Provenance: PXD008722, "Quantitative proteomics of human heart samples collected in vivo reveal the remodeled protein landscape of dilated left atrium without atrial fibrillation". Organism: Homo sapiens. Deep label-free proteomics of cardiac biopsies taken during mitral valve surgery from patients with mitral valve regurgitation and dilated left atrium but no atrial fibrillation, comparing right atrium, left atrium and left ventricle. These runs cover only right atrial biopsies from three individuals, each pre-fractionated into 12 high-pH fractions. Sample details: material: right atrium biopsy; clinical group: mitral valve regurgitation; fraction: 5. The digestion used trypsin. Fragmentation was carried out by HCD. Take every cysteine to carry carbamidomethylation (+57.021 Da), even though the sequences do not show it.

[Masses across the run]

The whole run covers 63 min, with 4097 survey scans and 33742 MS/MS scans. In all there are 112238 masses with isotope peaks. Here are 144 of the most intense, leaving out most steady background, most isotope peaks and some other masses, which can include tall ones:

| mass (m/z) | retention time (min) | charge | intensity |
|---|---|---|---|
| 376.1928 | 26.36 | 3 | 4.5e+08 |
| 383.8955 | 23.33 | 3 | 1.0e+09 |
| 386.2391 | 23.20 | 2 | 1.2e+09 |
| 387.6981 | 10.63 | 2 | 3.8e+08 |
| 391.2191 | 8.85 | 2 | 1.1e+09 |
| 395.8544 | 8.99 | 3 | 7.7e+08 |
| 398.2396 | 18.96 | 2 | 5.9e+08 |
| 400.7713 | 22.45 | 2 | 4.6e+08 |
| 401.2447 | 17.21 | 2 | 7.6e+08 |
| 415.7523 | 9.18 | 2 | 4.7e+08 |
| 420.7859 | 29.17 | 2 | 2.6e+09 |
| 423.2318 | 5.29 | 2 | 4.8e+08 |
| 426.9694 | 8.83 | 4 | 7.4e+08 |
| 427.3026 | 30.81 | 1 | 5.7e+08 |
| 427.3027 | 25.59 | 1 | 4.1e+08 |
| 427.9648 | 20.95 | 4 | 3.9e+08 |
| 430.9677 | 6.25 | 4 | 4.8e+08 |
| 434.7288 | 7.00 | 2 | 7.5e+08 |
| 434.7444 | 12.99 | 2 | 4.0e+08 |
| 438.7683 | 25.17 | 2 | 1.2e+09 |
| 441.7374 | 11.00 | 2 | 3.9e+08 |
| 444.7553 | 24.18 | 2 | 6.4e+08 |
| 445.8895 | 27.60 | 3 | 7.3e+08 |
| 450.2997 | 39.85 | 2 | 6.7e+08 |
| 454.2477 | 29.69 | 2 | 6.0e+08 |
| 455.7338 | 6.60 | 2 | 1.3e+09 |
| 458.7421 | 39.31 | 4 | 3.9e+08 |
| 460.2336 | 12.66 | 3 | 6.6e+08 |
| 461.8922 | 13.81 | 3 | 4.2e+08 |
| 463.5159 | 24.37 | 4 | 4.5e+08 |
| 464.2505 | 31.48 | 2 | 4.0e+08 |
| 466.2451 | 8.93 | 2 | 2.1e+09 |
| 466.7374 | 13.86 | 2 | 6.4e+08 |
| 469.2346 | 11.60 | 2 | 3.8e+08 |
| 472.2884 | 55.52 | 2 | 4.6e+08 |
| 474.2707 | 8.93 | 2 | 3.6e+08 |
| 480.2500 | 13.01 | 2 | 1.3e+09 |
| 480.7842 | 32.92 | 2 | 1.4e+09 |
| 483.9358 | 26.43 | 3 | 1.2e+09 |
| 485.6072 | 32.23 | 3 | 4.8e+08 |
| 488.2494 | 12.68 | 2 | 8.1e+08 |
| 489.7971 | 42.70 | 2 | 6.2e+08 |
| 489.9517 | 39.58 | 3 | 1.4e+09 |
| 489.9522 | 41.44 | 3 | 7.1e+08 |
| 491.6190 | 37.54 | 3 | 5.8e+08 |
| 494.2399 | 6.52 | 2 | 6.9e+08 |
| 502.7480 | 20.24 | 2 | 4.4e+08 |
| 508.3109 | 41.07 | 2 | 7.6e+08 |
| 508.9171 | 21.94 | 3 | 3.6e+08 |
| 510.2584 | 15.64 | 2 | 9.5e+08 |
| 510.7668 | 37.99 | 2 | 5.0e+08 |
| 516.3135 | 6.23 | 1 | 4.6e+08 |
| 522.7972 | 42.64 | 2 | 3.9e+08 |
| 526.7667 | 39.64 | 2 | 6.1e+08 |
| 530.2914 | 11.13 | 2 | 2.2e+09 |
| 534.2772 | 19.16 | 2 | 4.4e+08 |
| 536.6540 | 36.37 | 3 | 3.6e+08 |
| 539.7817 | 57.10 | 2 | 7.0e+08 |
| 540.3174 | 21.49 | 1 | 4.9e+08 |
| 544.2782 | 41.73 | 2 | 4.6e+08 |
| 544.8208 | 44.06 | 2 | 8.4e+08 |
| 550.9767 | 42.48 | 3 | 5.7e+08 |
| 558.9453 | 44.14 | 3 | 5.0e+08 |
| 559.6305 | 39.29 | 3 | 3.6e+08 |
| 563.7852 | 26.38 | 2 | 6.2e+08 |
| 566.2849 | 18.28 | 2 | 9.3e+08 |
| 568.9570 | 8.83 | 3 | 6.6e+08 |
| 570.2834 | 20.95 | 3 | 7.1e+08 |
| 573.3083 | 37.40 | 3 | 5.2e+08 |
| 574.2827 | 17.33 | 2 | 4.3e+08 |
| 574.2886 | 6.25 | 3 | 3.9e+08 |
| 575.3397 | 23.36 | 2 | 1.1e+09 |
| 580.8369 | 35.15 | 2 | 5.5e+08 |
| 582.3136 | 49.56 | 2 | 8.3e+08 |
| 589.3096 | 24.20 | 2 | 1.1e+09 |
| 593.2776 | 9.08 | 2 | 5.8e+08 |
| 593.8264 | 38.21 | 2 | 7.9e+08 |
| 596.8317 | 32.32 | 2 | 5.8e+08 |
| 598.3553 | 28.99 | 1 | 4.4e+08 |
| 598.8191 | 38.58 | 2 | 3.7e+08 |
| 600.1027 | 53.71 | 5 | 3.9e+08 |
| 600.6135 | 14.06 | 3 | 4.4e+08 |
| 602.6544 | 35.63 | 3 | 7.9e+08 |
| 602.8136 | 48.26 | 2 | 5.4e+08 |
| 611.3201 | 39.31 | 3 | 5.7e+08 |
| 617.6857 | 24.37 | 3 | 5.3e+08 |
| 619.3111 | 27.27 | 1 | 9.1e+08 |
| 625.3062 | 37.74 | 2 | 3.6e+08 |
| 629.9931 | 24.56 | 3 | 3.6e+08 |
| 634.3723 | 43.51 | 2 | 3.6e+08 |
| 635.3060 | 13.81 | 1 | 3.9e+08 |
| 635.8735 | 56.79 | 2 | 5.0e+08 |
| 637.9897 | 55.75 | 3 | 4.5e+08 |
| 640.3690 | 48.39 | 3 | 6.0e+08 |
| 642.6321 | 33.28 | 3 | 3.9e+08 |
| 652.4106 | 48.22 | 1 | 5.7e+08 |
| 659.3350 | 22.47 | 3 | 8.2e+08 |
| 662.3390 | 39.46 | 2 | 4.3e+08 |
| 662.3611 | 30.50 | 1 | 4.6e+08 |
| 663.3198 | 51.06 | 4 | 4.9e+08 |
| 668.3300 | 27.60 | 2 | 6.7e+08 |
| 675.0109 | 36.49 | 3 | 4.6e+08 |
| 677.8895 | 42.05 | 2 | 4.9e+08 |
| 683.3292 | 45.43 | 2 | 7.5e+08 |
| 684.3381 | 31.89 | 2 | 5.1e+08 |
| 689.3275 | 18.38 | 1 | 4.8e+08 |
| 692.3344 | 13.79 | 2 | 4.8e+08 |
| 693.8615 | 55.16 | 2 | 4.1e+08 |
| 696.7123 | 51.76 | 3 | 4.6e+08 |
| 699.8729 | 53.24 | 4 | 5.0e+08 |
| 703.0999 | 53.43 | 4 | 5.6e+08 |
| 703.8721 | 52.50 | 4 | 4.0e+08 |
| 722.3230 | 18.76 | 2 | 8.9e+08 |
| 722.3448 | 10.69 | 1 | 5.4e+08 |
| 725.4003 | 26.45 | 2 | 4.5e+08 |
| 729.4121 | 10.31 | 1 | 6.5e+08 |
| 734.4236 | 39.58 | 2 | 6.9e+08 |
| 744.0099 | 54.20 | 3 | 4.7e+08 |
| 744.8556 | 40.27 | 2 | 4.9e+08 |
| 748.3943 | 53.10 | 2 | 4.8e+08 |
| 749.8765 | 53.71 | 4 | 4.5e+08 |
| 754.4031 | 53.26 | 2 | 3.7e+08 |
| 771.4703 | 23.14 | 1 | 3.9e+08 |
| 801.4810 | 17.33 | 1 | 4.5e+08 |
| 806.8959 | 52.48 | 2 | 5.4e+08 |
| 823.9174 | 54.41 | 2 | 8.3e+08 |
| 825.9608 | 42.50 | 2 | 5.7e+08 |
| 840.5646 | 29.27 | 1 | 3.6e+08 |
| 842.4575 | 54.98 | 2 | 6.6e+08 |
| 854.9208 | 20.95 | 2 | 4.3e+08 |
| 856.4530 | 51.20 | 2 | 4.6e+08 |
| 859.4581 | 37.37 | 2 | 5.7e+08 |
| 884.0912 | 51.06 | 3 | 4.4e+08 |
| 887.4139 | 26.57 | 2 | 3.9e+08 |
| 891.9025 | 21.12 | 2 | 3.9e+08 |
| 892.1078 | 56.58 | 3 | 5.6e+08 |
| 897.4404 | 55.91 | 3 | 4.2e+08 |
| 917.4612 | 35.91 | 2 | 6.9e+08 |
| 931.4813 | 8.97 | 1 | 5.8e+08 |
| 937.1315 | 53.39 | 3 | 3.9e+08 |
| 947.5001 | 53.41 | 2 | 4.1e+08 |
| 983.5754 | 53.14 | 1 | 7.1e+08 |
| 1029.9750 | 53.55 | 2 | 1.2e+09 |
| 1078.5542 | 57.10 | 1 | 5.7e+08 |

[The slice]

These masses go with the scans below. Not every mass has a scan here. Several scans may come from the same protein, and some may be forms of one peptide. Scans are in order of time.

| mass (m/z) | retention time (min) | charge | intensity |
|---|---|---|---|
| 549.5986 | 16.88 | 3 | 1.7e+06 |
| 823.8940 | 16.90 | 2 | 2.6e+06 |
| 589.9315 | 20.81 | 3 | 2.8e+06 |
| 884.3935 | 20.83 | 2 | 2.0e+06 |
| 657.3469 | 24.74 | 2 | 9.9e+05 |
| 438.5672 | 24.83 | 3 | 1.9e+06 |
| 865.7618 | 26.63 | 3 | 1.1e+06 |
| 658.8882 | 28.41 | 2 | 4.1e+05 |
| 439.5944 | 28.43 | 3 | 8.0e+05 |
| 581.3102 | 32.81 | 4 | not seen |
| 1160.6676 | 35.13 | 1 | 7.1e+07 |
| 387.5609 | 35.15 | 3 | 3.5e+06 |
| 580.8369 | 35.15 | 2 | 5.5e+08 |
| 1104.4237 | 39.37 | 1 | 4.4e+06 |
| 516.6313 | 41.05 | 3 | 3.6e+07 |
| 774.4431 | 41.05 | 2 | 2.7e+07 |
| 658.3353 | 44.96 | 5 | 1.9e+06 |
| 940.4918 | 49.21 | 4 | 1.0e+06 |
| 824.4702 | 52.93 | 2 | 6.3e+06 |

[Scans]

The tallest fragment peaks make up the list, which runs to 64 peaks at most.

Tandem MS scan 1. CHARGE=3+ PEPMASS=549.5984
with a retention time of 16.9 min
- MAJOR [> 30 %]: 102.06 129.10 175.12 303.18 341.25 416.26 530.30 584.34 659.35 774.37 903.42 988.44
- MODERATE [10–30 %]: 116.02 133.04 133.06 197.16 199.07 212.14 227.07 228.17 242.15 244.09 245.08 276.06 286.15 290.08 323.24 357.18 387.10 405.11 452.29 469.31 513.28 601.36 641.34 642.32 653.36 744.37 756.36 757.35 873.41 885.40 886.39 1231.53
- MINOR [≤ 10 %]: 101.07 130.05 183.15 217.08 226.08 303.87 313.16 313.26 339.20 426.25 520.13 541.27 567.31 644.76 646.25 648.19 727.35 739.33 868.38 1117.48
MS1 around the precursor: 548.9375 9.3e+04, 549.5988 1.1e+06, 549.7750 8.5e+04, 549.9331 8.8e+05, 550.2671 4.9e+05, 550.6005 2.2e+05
Sequence: KVIQDCEDENIQR
Confidence in the match: secure, 99%
Lower-ranked matches: -
Marked peaks:
101.07 → immonium Q
102.06 → immonium E
133.04 → immonium C(cam)
175.12 → y1
217.08 → internal-ED-CO
227.07 → internal-ED-H2O
228.17 → b2
242.15 → internal-IQ
244.09 → internal-QD
245.08 → internal-ED
276.06 → internal-DC
286.15 → y2-NH3
290.08 → internal-CE
303.18 → y2
313.26 → a3
323.24 → b3-H2O
341.25 → b3
357.18 → internal-IQD
387.10 → internal-DCE-H2O
405.11 → internal-DCE
416.26 → y3
452.29 → b4-NH3
469.31 → b4
513.28 → y4-NH3
520.13 → internal-DCED
530.30 → y4
567.31 → b5-NH3
584.34 → b5
641.34 → y5-H2O
642.32 → y5-NH3
644.76 → y10-H2O++
659.35 → y5
727.35 → b6-NH3
744.37 → b6
756.36 → y6-H2O
757.35 → y6-NH3
774.37 → y6
873.41 → b7
885.40 → y7-H2O
886.39 → y7-NH3
903.42 → y7
988.44 → b8
1117.48 → b9
1231.53 → b10

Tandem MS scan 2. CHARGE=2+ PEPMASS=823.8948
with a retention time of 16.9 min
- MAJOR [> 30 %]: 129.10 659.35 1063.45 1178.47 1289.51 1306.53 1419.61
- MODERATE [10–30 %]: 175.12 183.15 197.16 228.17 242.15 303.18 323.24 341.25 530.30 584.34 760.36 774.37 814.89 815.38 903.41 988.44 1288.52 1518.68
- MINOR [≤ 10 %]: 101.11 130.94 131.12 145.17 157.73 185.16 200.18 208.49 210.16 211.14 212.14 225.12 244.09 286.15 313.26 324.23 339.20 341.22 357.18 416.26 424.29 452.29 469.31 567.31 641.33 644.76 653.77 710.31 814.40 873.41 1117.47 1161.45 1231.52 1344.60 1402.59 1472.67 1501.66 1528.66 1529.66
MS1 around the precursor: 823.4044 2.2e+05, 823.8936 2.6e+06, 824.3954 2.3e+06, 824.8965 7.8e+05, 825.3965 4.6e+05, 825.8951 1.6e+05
Same neutral mass as scan 1, at another charge and at about the same time. Shared peaks include that scan's b10, y1, y2, y3, y4, y5, y6 and y7.
Sequence: KVIQDCEDENIQR
Confidence in the match: secure, 99%
Lower-ranked matches: -
Marked peaks:
101.11 → a1
175.12 → y1
200.18 → a2
210.16 → b2-H2O
211.14 → b2-NH3
228.17 → b2
242.15 → internal-IQ
244.09 → internal-QD
286.15 → y2-NH3
303.18 → y2
313.26 → a3
323.24 → b3-H2O
324.23 → b3-NH3
341.22 → internal-VIQ
341.25 → b3
357.18 → internal-IQD
416.26 → y3
452.29 → b4-NH3
469.31 → b4
530.30 → y4
567.31 → b5-NH3
584.34 → b5
641.33 → y5-H2O
644.76 → y10-H2O++
653.77 → y10++
659.35 → y5
710.31 → y11++
774.37 → y6
814.89 → prec-H2O++
815.38 → prec-NH3++
873.41 → b7
903.41 → y7
988.44 → b8
1063.45 → y8
1117.47 → b9
1161.45 → y9-NH3
1178.47 → y9
1231.52 → b10
1288.52 → y10-H2O
1289.51 → y10-NH3
1306.53 → y10
1344.60 → b11
1402.59 → y11-NH3
1419.61 → y11
1472.67 → b12
1501.66 → y12-NH3
1518.68 → y12

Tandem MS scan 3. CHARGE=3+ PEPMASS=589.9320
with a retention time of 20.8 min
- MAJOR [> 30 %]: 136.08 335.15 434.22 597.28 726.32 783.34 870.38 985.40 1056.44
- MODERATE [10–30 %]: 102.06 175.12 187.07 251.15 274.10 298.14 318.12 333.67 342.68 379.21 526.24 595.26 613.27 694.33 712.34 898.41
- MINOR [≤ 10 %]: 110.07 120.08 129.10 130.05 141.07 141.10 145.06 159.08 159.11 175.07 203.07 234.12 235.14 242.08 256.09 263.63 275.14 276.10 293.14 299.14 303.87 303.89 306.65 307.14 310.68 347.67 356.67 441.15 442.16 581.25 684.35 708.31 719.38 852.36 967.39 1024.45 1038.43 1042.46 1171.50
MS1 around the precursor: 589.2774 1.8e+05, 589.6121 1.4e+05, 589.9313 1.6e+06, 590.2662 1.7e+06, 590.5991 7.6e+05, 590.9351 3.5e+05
Sequence: LHQM(ox)SVADSGEYVCR
Confidence in the match: secure, 99%
Lower-ranked matches: -
Marked peaks:
102.06 → immonium E
110.07 → immonium H
136.08 → immonium Y
145.06 → internal-SG
159.08 → internal-AD-CO
175.07 → internal-DS-CO
175.12 → y1
187.07 → internal-AD
203.07 → internal-DS
251.15 → b2
256.09 → internal-ADS-H2O
263.63 → b4++
274.10 → internal-ADS
276.10 → internal-QM(ox)
298.14 → b5-H2O++
299.14 → y4++
307.14 → b5++
318.12 → y2-NH3
335.15 → y2
347.67 → b6-H2O++
356.67 → b6++
379.21 → b3
434.22 → y3
526.24 → b4
595.26 → b5-H2O
597.28 → y4
613.27 → b5
684.35 → a6
694.33 → b6-H2O
708.31 → y5-H2O
712.34 → b6
719.38 → b7-CH4SO
726.32 → y5
783.34 → y6
852.36 → y7-H2O
870.38 → y7
898.41 → b8
967.39 → y8-H2O
985.40 → y8
1024.45 → b10-H2O
1038.43 → y9-H2O
1042.46 → b10
1056.44 → y9
1171.50 → b11

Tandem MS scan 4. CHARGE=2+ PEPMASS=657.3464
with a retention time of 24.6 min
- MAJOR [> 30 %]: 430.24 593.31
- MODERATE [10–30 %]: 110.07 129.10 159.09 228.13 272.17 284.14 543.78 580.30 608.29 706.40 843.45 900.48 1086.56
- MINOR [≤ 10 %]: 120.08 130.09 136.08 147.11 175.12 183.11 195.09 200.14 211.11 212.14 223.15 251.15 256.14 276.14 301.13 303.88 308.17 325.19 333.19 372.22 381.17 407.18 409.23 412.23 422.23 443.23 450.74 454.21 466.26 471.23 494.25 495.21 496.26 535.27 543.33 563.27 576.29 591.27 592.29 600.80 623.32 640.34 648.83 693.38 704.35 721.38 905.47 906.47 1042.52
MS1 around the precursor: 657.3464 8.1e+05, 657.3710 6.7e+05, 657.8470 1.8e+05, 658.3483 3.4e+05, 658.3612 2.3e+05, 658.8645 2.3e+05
Sequence: LNWGHIPSHPR
Confidence in the match: secure, 99%
Lower-ranked matches: -
Marked peaks:
110.07 → immonium H
159.09 → immonium W
175.12 → y1
195.09 → internal-GH
200.14 → a2
211.11 → b2-NH3
223.15 → internal-HI-CO
228.13 → b2
251.15 → internal-HI
272.17 → y2
301.13 → internal-NW
308.17 → internal-GHI
381.17 → internal-WGH
409.23 → y3
422.23 → y7++
450.74 → y8++
454.21 → b4-NH3
471.23 → b4
494.25 → internal-WGHI
495.21 → internal-NWGH
496.26 → y4
535.27 → y9-NH3++
543.78 → y9++
576.29 → y5-NH3
580.30 → a5
591.27 → b5-NH3
592.29 → y10-NH3++
593.31 → y5
600.80 → y10++
608.29 → b5
648.83 → prec-NH3++
693.38 → a6
704.35 → b6-NH3
706.40 → y6
721.38 → b6
843.45 → y7
900.48 → y8
1042.52 → b9
1086.56 → y9

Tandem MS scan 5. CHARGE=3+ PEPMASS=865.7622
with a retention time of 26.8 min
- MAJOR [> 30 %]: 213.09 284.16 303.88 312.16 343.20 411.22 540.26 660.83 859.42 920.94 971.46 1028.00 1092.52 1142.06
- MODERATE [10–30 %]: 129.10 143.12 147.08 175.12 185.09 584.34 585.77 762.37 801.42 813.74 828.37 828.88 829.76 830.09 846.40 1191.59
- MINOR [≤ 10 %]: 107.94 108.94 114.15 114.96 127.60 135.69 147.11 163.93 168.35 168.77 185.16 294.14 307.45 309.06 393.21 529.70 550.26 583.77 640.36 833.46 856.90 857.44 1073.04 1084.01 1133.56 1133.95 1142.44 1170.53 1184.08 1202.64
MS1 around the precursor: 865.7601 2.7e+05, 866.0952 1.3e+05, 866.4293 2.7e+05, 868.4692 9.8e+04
Sequence: not identified

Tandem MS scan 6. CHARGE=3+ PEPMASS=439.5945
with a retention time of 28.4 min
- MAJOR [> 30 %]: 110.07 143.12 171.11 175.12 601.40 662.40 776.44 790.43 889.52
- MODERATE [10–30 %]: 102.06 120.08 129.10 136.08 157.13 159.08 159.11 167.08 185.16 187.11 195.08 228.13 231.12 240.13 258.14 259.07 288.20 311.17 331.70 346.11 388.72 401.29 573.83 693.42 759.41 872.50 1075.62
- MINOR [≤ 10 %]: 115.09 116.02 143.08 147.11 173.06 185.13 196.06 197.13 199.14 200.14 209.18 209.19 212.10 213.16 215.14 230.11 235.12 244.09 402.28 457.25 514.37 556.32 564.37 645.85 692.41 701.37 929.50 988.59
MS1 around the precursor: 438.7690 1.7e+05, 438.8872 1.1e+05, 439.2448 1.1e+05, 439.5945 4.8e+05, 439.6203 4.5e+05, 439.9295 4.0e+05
Sequence: VAASVLNPYVKR
Confidence in the match: secure, 99%
Lower-ranked matches: -
Marked peaks:
115.09 → internal-AA-CO
136.08 → immonium Y
143.08 → internal-AA
143.12 → a2
159.08 → internal-AS
159.11 → internal-SV-CO
171.11 → b2
175.12 → y1
185.16 → internal-VL-CO
187.11 → internal-SV
200.14 → internal-LN-CO
212.10 → internal-NP
213.16 → internal-VL
228.13 → internal-LN
230.11 → internal-AAS
240.13 → internal-ASV-H2O
258.14 → internal-ASV
311.17 → b4-H2O
331.70 → y5++
388.72 → y6++
402.28 → y3
573.83 → y10++
662.40 → y5
759.41 → y6-NH3
776.44 → y6
872.50 → y7-NH3
889.52 → y7
988.59 → y8
1075.62 → y9

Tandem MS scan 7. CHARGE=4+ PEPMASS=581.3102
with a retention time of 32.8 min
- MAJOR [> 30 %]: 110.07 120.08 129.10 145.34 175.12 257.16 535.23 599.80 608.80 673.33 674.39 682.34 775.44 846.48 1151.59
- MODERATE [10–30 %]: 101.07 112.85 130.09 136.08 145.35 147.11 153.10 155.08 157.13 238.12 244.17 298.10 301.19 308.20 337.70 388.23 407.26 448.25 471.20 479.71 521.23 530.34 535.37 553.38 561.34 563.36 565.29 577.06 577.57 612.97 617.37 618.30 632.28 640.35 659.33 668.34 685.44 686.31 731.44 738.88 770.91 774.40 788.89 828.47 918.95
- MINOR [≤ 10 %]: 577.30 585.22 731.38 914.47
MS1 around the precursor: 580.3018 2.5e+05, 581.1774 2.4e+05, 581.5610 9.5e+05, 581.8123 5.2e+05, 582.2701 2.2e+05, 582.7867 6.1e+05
Sequence: KATSEIFHSQSFLATGSNLRK
Confidence in the match: secure, 99%
Lower-ranked matches: -
Marked peaks:
101.07 → immonium Q
110.07 → immonium H
120.08 → immonium F
129.10 → y1-H2O
130.09 → y1-NH3
147.11 → y1
257.16 → y4-NH3++
301.19 → b3
337.70 → y6++
530.34 → y4
565.29 → b10++
577.06 → prec-NH3++++
577.30 → prec-NH3++++ M+1
599.80 → b11-H2O++
608.80 → b11++
617.37 → y5
673.33 → b12-H2O++
674.39 → y6
682.34 → b12++
738.88 → b13++
774.40 → b14++
775.44 → y7
828.47 → y8-H2O
846.48 → y8
914.47 → b8

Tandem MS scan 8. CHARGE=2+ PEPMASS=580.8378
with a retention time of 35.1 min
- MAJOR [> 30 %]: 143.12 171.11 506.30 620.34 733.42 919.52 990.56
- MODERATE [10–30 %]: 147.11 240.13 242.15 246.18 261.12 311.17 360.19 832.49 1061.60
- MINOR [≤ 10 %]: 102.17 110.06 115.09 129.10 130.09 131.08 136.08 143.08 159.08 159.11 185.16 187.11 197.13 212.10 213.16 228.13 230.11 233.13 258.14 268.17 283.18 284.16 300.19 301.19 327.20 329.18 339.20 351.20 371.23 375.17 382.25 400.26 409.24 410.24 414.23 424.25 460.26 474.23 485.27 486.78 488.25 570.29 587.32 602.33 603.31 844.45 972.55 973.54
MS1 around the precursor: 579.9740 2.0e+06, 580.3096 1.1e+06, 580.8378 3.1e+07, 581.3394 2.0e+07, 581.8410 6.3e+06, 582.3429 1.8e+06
Compared with scan 6, this peptide measures about 156.10 Da lighter. Recurring here: that scan's b2. Moved by the same mass: that scan's y3 to 246.18 (y2 here), y5 to 506.30 (y4 here), y6 to 620.34 (y5 here), y7 to 733.42 (y6 here), y8 to 832.49 (y7 here).
Sequence: VAASVLNPYVK
Confidence in the match: secure, 99%
Lower-ranked matches: -
Marked peaks:
115.09 → internal-AA-CO
129.10 → y1-H2O
130.09 → y1-NH3
131.08 → internal-AS-CO
136.08 → immonium Y
143.08 → internal-AA
143.12 → a2
147.11 → y1
159.08 → internal-AS
159.11 → internal-SV-CO
171.11 → b2
185.16 → internal-VL-CO
187.11 → internal-SV
212.10 → internal-NP
213.16 → internal-VL
228.13 → internal-LN
230.11 → internal-AAS
233.13 → internal-PY-CO
240.13 → internal-ASV-H2O
242.15 → b3
246.18 → y2
258.14 → internal-ASV
261.12 → internal-PY
300.19 → internal-SVL
301.19 → a4
311.17 → b4-H2O
327.20 → internal-VLN
329.18 → b4
360.19 → internal-PYV
371.23 → internal-ASVL
375.17 → internal-NPY
409.24 → y3
410.24 → b5-H2O
414.23 → internal-SVLN
424.25 → internal-VLNP
474.23 → internal-NPYV
486.78 → y9-H2O++
488.25 → internal-LNPY
506.30 → y4
603.31 → y5-NH3
620.34 → y5
733.42 → y6
832.49 → y7
919.52 → y8
972.55 → y9-H2O
973.54 → y9-NH3
990.56 → y9
1061.60 → y10

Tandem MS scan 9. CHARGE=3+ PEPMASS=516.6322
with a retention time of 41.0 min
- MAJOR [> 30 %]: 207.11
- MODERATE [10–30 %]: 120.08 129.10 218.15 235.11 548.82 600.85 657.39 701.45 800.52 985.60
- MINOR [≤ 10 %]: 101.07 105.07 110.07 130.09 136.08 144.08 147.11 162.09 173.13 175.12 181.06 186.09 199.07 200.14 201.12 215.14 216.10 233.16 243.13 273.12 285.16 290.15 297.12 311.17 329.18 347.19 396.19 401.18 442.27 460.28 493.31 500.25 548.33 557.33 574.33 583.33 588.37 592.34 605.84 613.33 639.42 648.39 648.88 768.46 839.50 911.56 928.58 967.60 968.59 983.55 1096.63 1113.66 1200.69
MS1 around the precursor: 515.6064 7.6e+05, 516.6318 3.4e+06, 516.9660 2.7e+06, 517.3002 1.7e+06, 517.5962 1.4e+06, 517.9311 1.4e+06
Sequence: SFLSQGQVLKLEAK
Confidence in the match: secure, 99%
Lower-ranked matches: -
Marked peaks:
101.07 → immonium Q
120.08 → immonium F
129.10 → y1-H2O
130.09 → y1-NH3
147.11 → y1
186.09 → internal-QG
200.14 → y2-H2O
201.12 → y2-NH3
207.11 → a2
215.14 → internal-LE-CO
216.10 → internal-SQ
218.15 → y2
235.11 → b2
243.13 → internal-LE
273.12 → internal-SQG
285.16 → internal-GQV
329.18 → y3-H2O
347.19 → y3
401.18 → internal-SQGQ
442.27 → y4-H2O
460.28 → y4
493.31 → y9++
548.33 → y10-H2O++
548.82 → y10-NH3++
557.33 → y10++
588.37 → y5
592.34 → b11-H2O++
600.85 → y11++
648.39 → y12-H2O++
648.88 → y12-NH3++
657.39 → y12++
701.45 → y6
800.52 → y7
911.56 → y8-NH3
928.58 → y8
967.60 → y9-H2O
985.60 → y9
1096.63 → y10-NH3
1113.66 → y10
1200.69 → y11

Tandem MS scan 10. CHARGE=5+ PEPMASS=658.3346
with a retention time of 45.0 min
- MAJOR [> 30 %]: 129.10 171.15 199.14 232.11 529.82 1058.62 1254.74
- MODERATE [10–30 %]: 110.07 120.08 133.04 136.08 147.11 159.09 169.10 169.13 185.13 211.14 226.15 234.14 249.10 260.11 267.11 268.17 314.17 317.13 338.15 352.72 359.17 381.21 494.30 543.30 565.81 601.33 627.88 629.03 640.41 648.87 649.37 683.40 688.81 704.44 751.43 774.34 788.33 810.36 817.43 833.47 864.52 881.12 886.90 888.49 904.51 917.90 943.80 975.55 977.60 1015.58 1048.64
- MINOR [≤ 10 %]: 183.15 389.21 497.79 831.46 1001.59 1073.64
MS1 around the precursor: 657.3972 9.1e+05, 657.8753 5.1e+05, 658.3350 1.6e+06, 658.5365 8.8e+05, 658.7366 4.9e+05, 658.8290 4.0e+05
Sequence: VVCVGMNYVDHCKEQNVPVPKEPIIFSK isolated at M+1
Confidence in the match: probable, 85%
Lower-ranked matches: -
Marked peaks:
110.07 → immonium H
120.08 → immonium F
129.10 → y1-H2O
133.04 → immonium C(cam)
136.08 → immonium Y
147.11 → y1
171.15 → a2
183.15 → internal-PI-CO
199.14 → b2
211.14 → internal-PI
226.15 → internal-PK
232.11 → internal-VC-CO
234.14 → y2
260.11 → internal-VC
317.13 → internal-CVG
352.72 → y6++
359.17 → b3
381.21 → y3
494.30 → y4
529.82 → y9++
627.88 → y11++
833.47 → y7
881.12 → y22+++
943.80 → y24+++
1058.62 → y9
1254.74 → y11

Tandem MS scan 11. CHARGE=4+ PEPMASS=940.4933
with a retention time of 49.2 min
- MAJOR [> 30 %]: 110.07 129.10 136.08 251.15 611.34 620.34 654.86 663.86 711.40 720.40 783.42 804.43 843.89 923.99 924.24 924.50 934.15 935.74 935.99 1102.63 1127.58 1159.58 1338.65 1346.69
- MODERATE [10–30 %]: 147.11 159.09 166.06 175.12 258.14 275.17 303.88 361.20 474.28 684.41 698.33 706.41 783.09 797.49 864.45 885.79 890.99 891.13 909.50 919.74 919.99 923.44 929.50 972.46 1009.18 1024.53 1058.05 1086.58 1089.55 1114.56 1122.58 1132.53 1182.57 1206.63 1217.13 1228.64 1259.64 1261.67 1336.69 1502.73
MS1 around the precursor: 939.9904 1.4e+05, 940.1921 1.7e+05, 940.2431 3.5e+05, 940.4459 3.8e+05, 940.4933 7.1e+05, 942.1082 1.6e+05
Sequence: RSEVVILFSAHSLPM(ox)SVVNRGDPYPQEVSATVQK isolated at M+2
Confidence in the match: probable, 85%
Lower-ranked matches: -
Marked peaks:
110.07 → immonium H
129.10 → y1-H2O
136.08 → immonium Y
147.11 → y1
258.14 → y2-NH3
275.17 → y2
611.34 → b11-H2O++
620.34 → b11++
654.86 → b12-H2O++
663.86 → b12++
684.41 → b6
711.40 → b13-H2O++
720.40 → b13++
797.49 → b7
804.43 → b22+++
885.79 → y24+++
891.13 → b24+++
923.99 → prec-CH4SO++++
924.24 → prec-CH4SO++++ M+1
924.50 → prec-CH4SO++++ M+2
935.74 → prec-NH3++++
935.99 → prec-NH3++++ M+1
1009.18 → b27+++
1086.58 → y10
1102.63 → b10
1127.58 → y21-CH4SO++
1159.58 → y21++
1259.64 → y23++
1346.69 → y12

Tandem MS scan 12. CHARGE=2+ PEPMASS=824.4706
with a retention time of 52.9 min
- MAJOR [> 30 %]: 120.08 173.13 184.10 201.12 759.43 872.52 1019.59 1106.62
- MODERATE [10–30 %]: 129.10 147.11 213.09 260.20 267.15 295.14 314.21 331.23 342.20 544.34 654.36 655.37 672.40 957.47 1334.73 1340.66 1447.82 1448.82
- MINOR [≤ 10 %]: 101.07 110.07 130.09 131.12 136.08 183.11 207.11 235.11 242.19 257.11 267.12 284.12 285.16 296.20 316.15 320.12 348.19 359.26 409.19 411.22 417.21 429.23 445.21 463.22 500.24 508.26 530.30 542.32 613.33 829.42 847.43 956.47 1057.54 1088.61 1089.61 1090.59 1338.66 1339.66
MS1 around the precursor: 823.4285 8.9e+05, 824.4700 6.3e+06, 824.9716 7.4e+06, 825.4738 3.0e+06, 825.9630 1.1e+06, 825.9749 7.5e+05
Sequence: TVLK(succ)SFLSQGQVLK
Confidence in the match: probable, 90%
Lower-ranked matches: -
Marked peaks:
101.07 → immonium Q
120.08 → immonium F
129.10 → y1-H2O
130.09 → y1-NH3
147.11 → y1
173.13 → a2
183.11 → b2-H2O
201.12 → b2
207.11 → internal-SF-CO
235.11 → internal-SF
242.19 → y2-H2O
260.20 → y2
285.16 → internal-GQV
296.20 → b3-H2O
314.21 → b3
316.15 → internal-K(succ)S
342.20 → internal-LK(succ)
348.19 → internal-SFL
359.26 → y3
411.22 → internal-LK(succ)S-H2O
429.23 → internal-LK(succ)S
445.21 → internal-K(succ)SF-H2O
463.22 → internal-K(succ)SF
542.32 → b4
544.34 → y5
672.40 → y6
759.43 → y7
872.52 → y8
1019.59 → y9
1088.61 → y10-H2O
1089.61 → y10-H2O M+1
1106.62 → y10
1334.73 → y11
1447.82 → y12
1448.82 → y12 M+1

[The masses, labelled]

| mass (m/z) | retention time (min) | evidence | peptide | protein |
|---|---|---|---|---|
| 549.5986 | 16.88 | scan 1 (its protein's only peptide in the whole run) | KVIQDCEDENIQR | ITGA1 (rests on one peptide) |
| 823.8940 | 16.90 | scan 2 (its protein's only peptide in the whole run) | KVIQDCEDENIQR | ITGA1 (rests on one peptide) |
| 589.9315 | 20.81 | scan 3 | LHQM(ox)SVADSGEYVCR | HSPG2 |
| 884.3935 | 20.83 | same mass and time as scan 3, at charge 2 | LHQM(ox)SVADSGEYVCR | HSPG2 |
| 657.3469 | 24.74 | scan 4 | LNWGHIPSHPR | HSPG2 |
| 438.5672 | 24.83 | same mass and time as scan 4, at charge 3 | LNWGHIPSHPR | HSPG2 |
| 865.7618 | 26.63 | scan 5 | unknown | - |
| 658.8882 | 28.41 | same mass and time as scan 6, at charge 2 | VAASVLNPYVKR | ATP5PO |
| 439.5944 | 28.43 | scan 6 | VAASVLNPYVKR | ATP5PO |
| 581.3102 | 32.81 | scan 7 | KATSEIFHSQSFLATGSNLRK | SEPTIN10 |
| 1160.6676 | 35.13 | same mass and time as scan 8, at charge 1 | VAASVLNPYVK | ATP5PO |
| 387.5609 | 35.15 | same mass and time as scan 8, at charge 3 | VAASVLNPYVK | ATP5PO |
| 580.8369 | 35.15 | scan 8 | VAASVLNPYVK | ATP5PO |
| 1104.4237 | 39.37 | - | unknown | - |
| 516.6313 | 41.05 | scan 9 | SFLSQGQVLKLEAK | ATP5PO |
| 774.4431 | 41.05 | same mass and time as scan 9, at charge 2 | SFLSQGQVLKLEAK | ATP5PO |
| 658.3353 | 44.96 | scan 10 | VVCVGMNYVDHCKEQNVPVPKEPIIFSK isolated at M+1 | FAHD2A (or a close relative) |
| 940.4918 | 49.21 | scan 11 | RSEVVILFSAHSLPM(ox)SVVNRGDPYPQEVSATVQK isolated at M+2 | FECH |
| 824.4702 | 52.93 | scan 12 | TVLK(succ)SFLSQGQVLK | ATP5PO |

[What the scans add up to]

- Scans 3 and 4: 2 peptides of Basement membrane-specific heparan sulfate proteoglycan core protein (HSPG2, P98160). These scans cover residues 442-452 and 2683-2697 of its 4391 residues.
- Scans 6, 8, 9 and 12: 4 peptides of ATP synthase peripheral stalk subunit OSCP, mitochondrial (ATP5PO, P48047). These scans cover residues 74-85 and 159-176 of its 213 residues.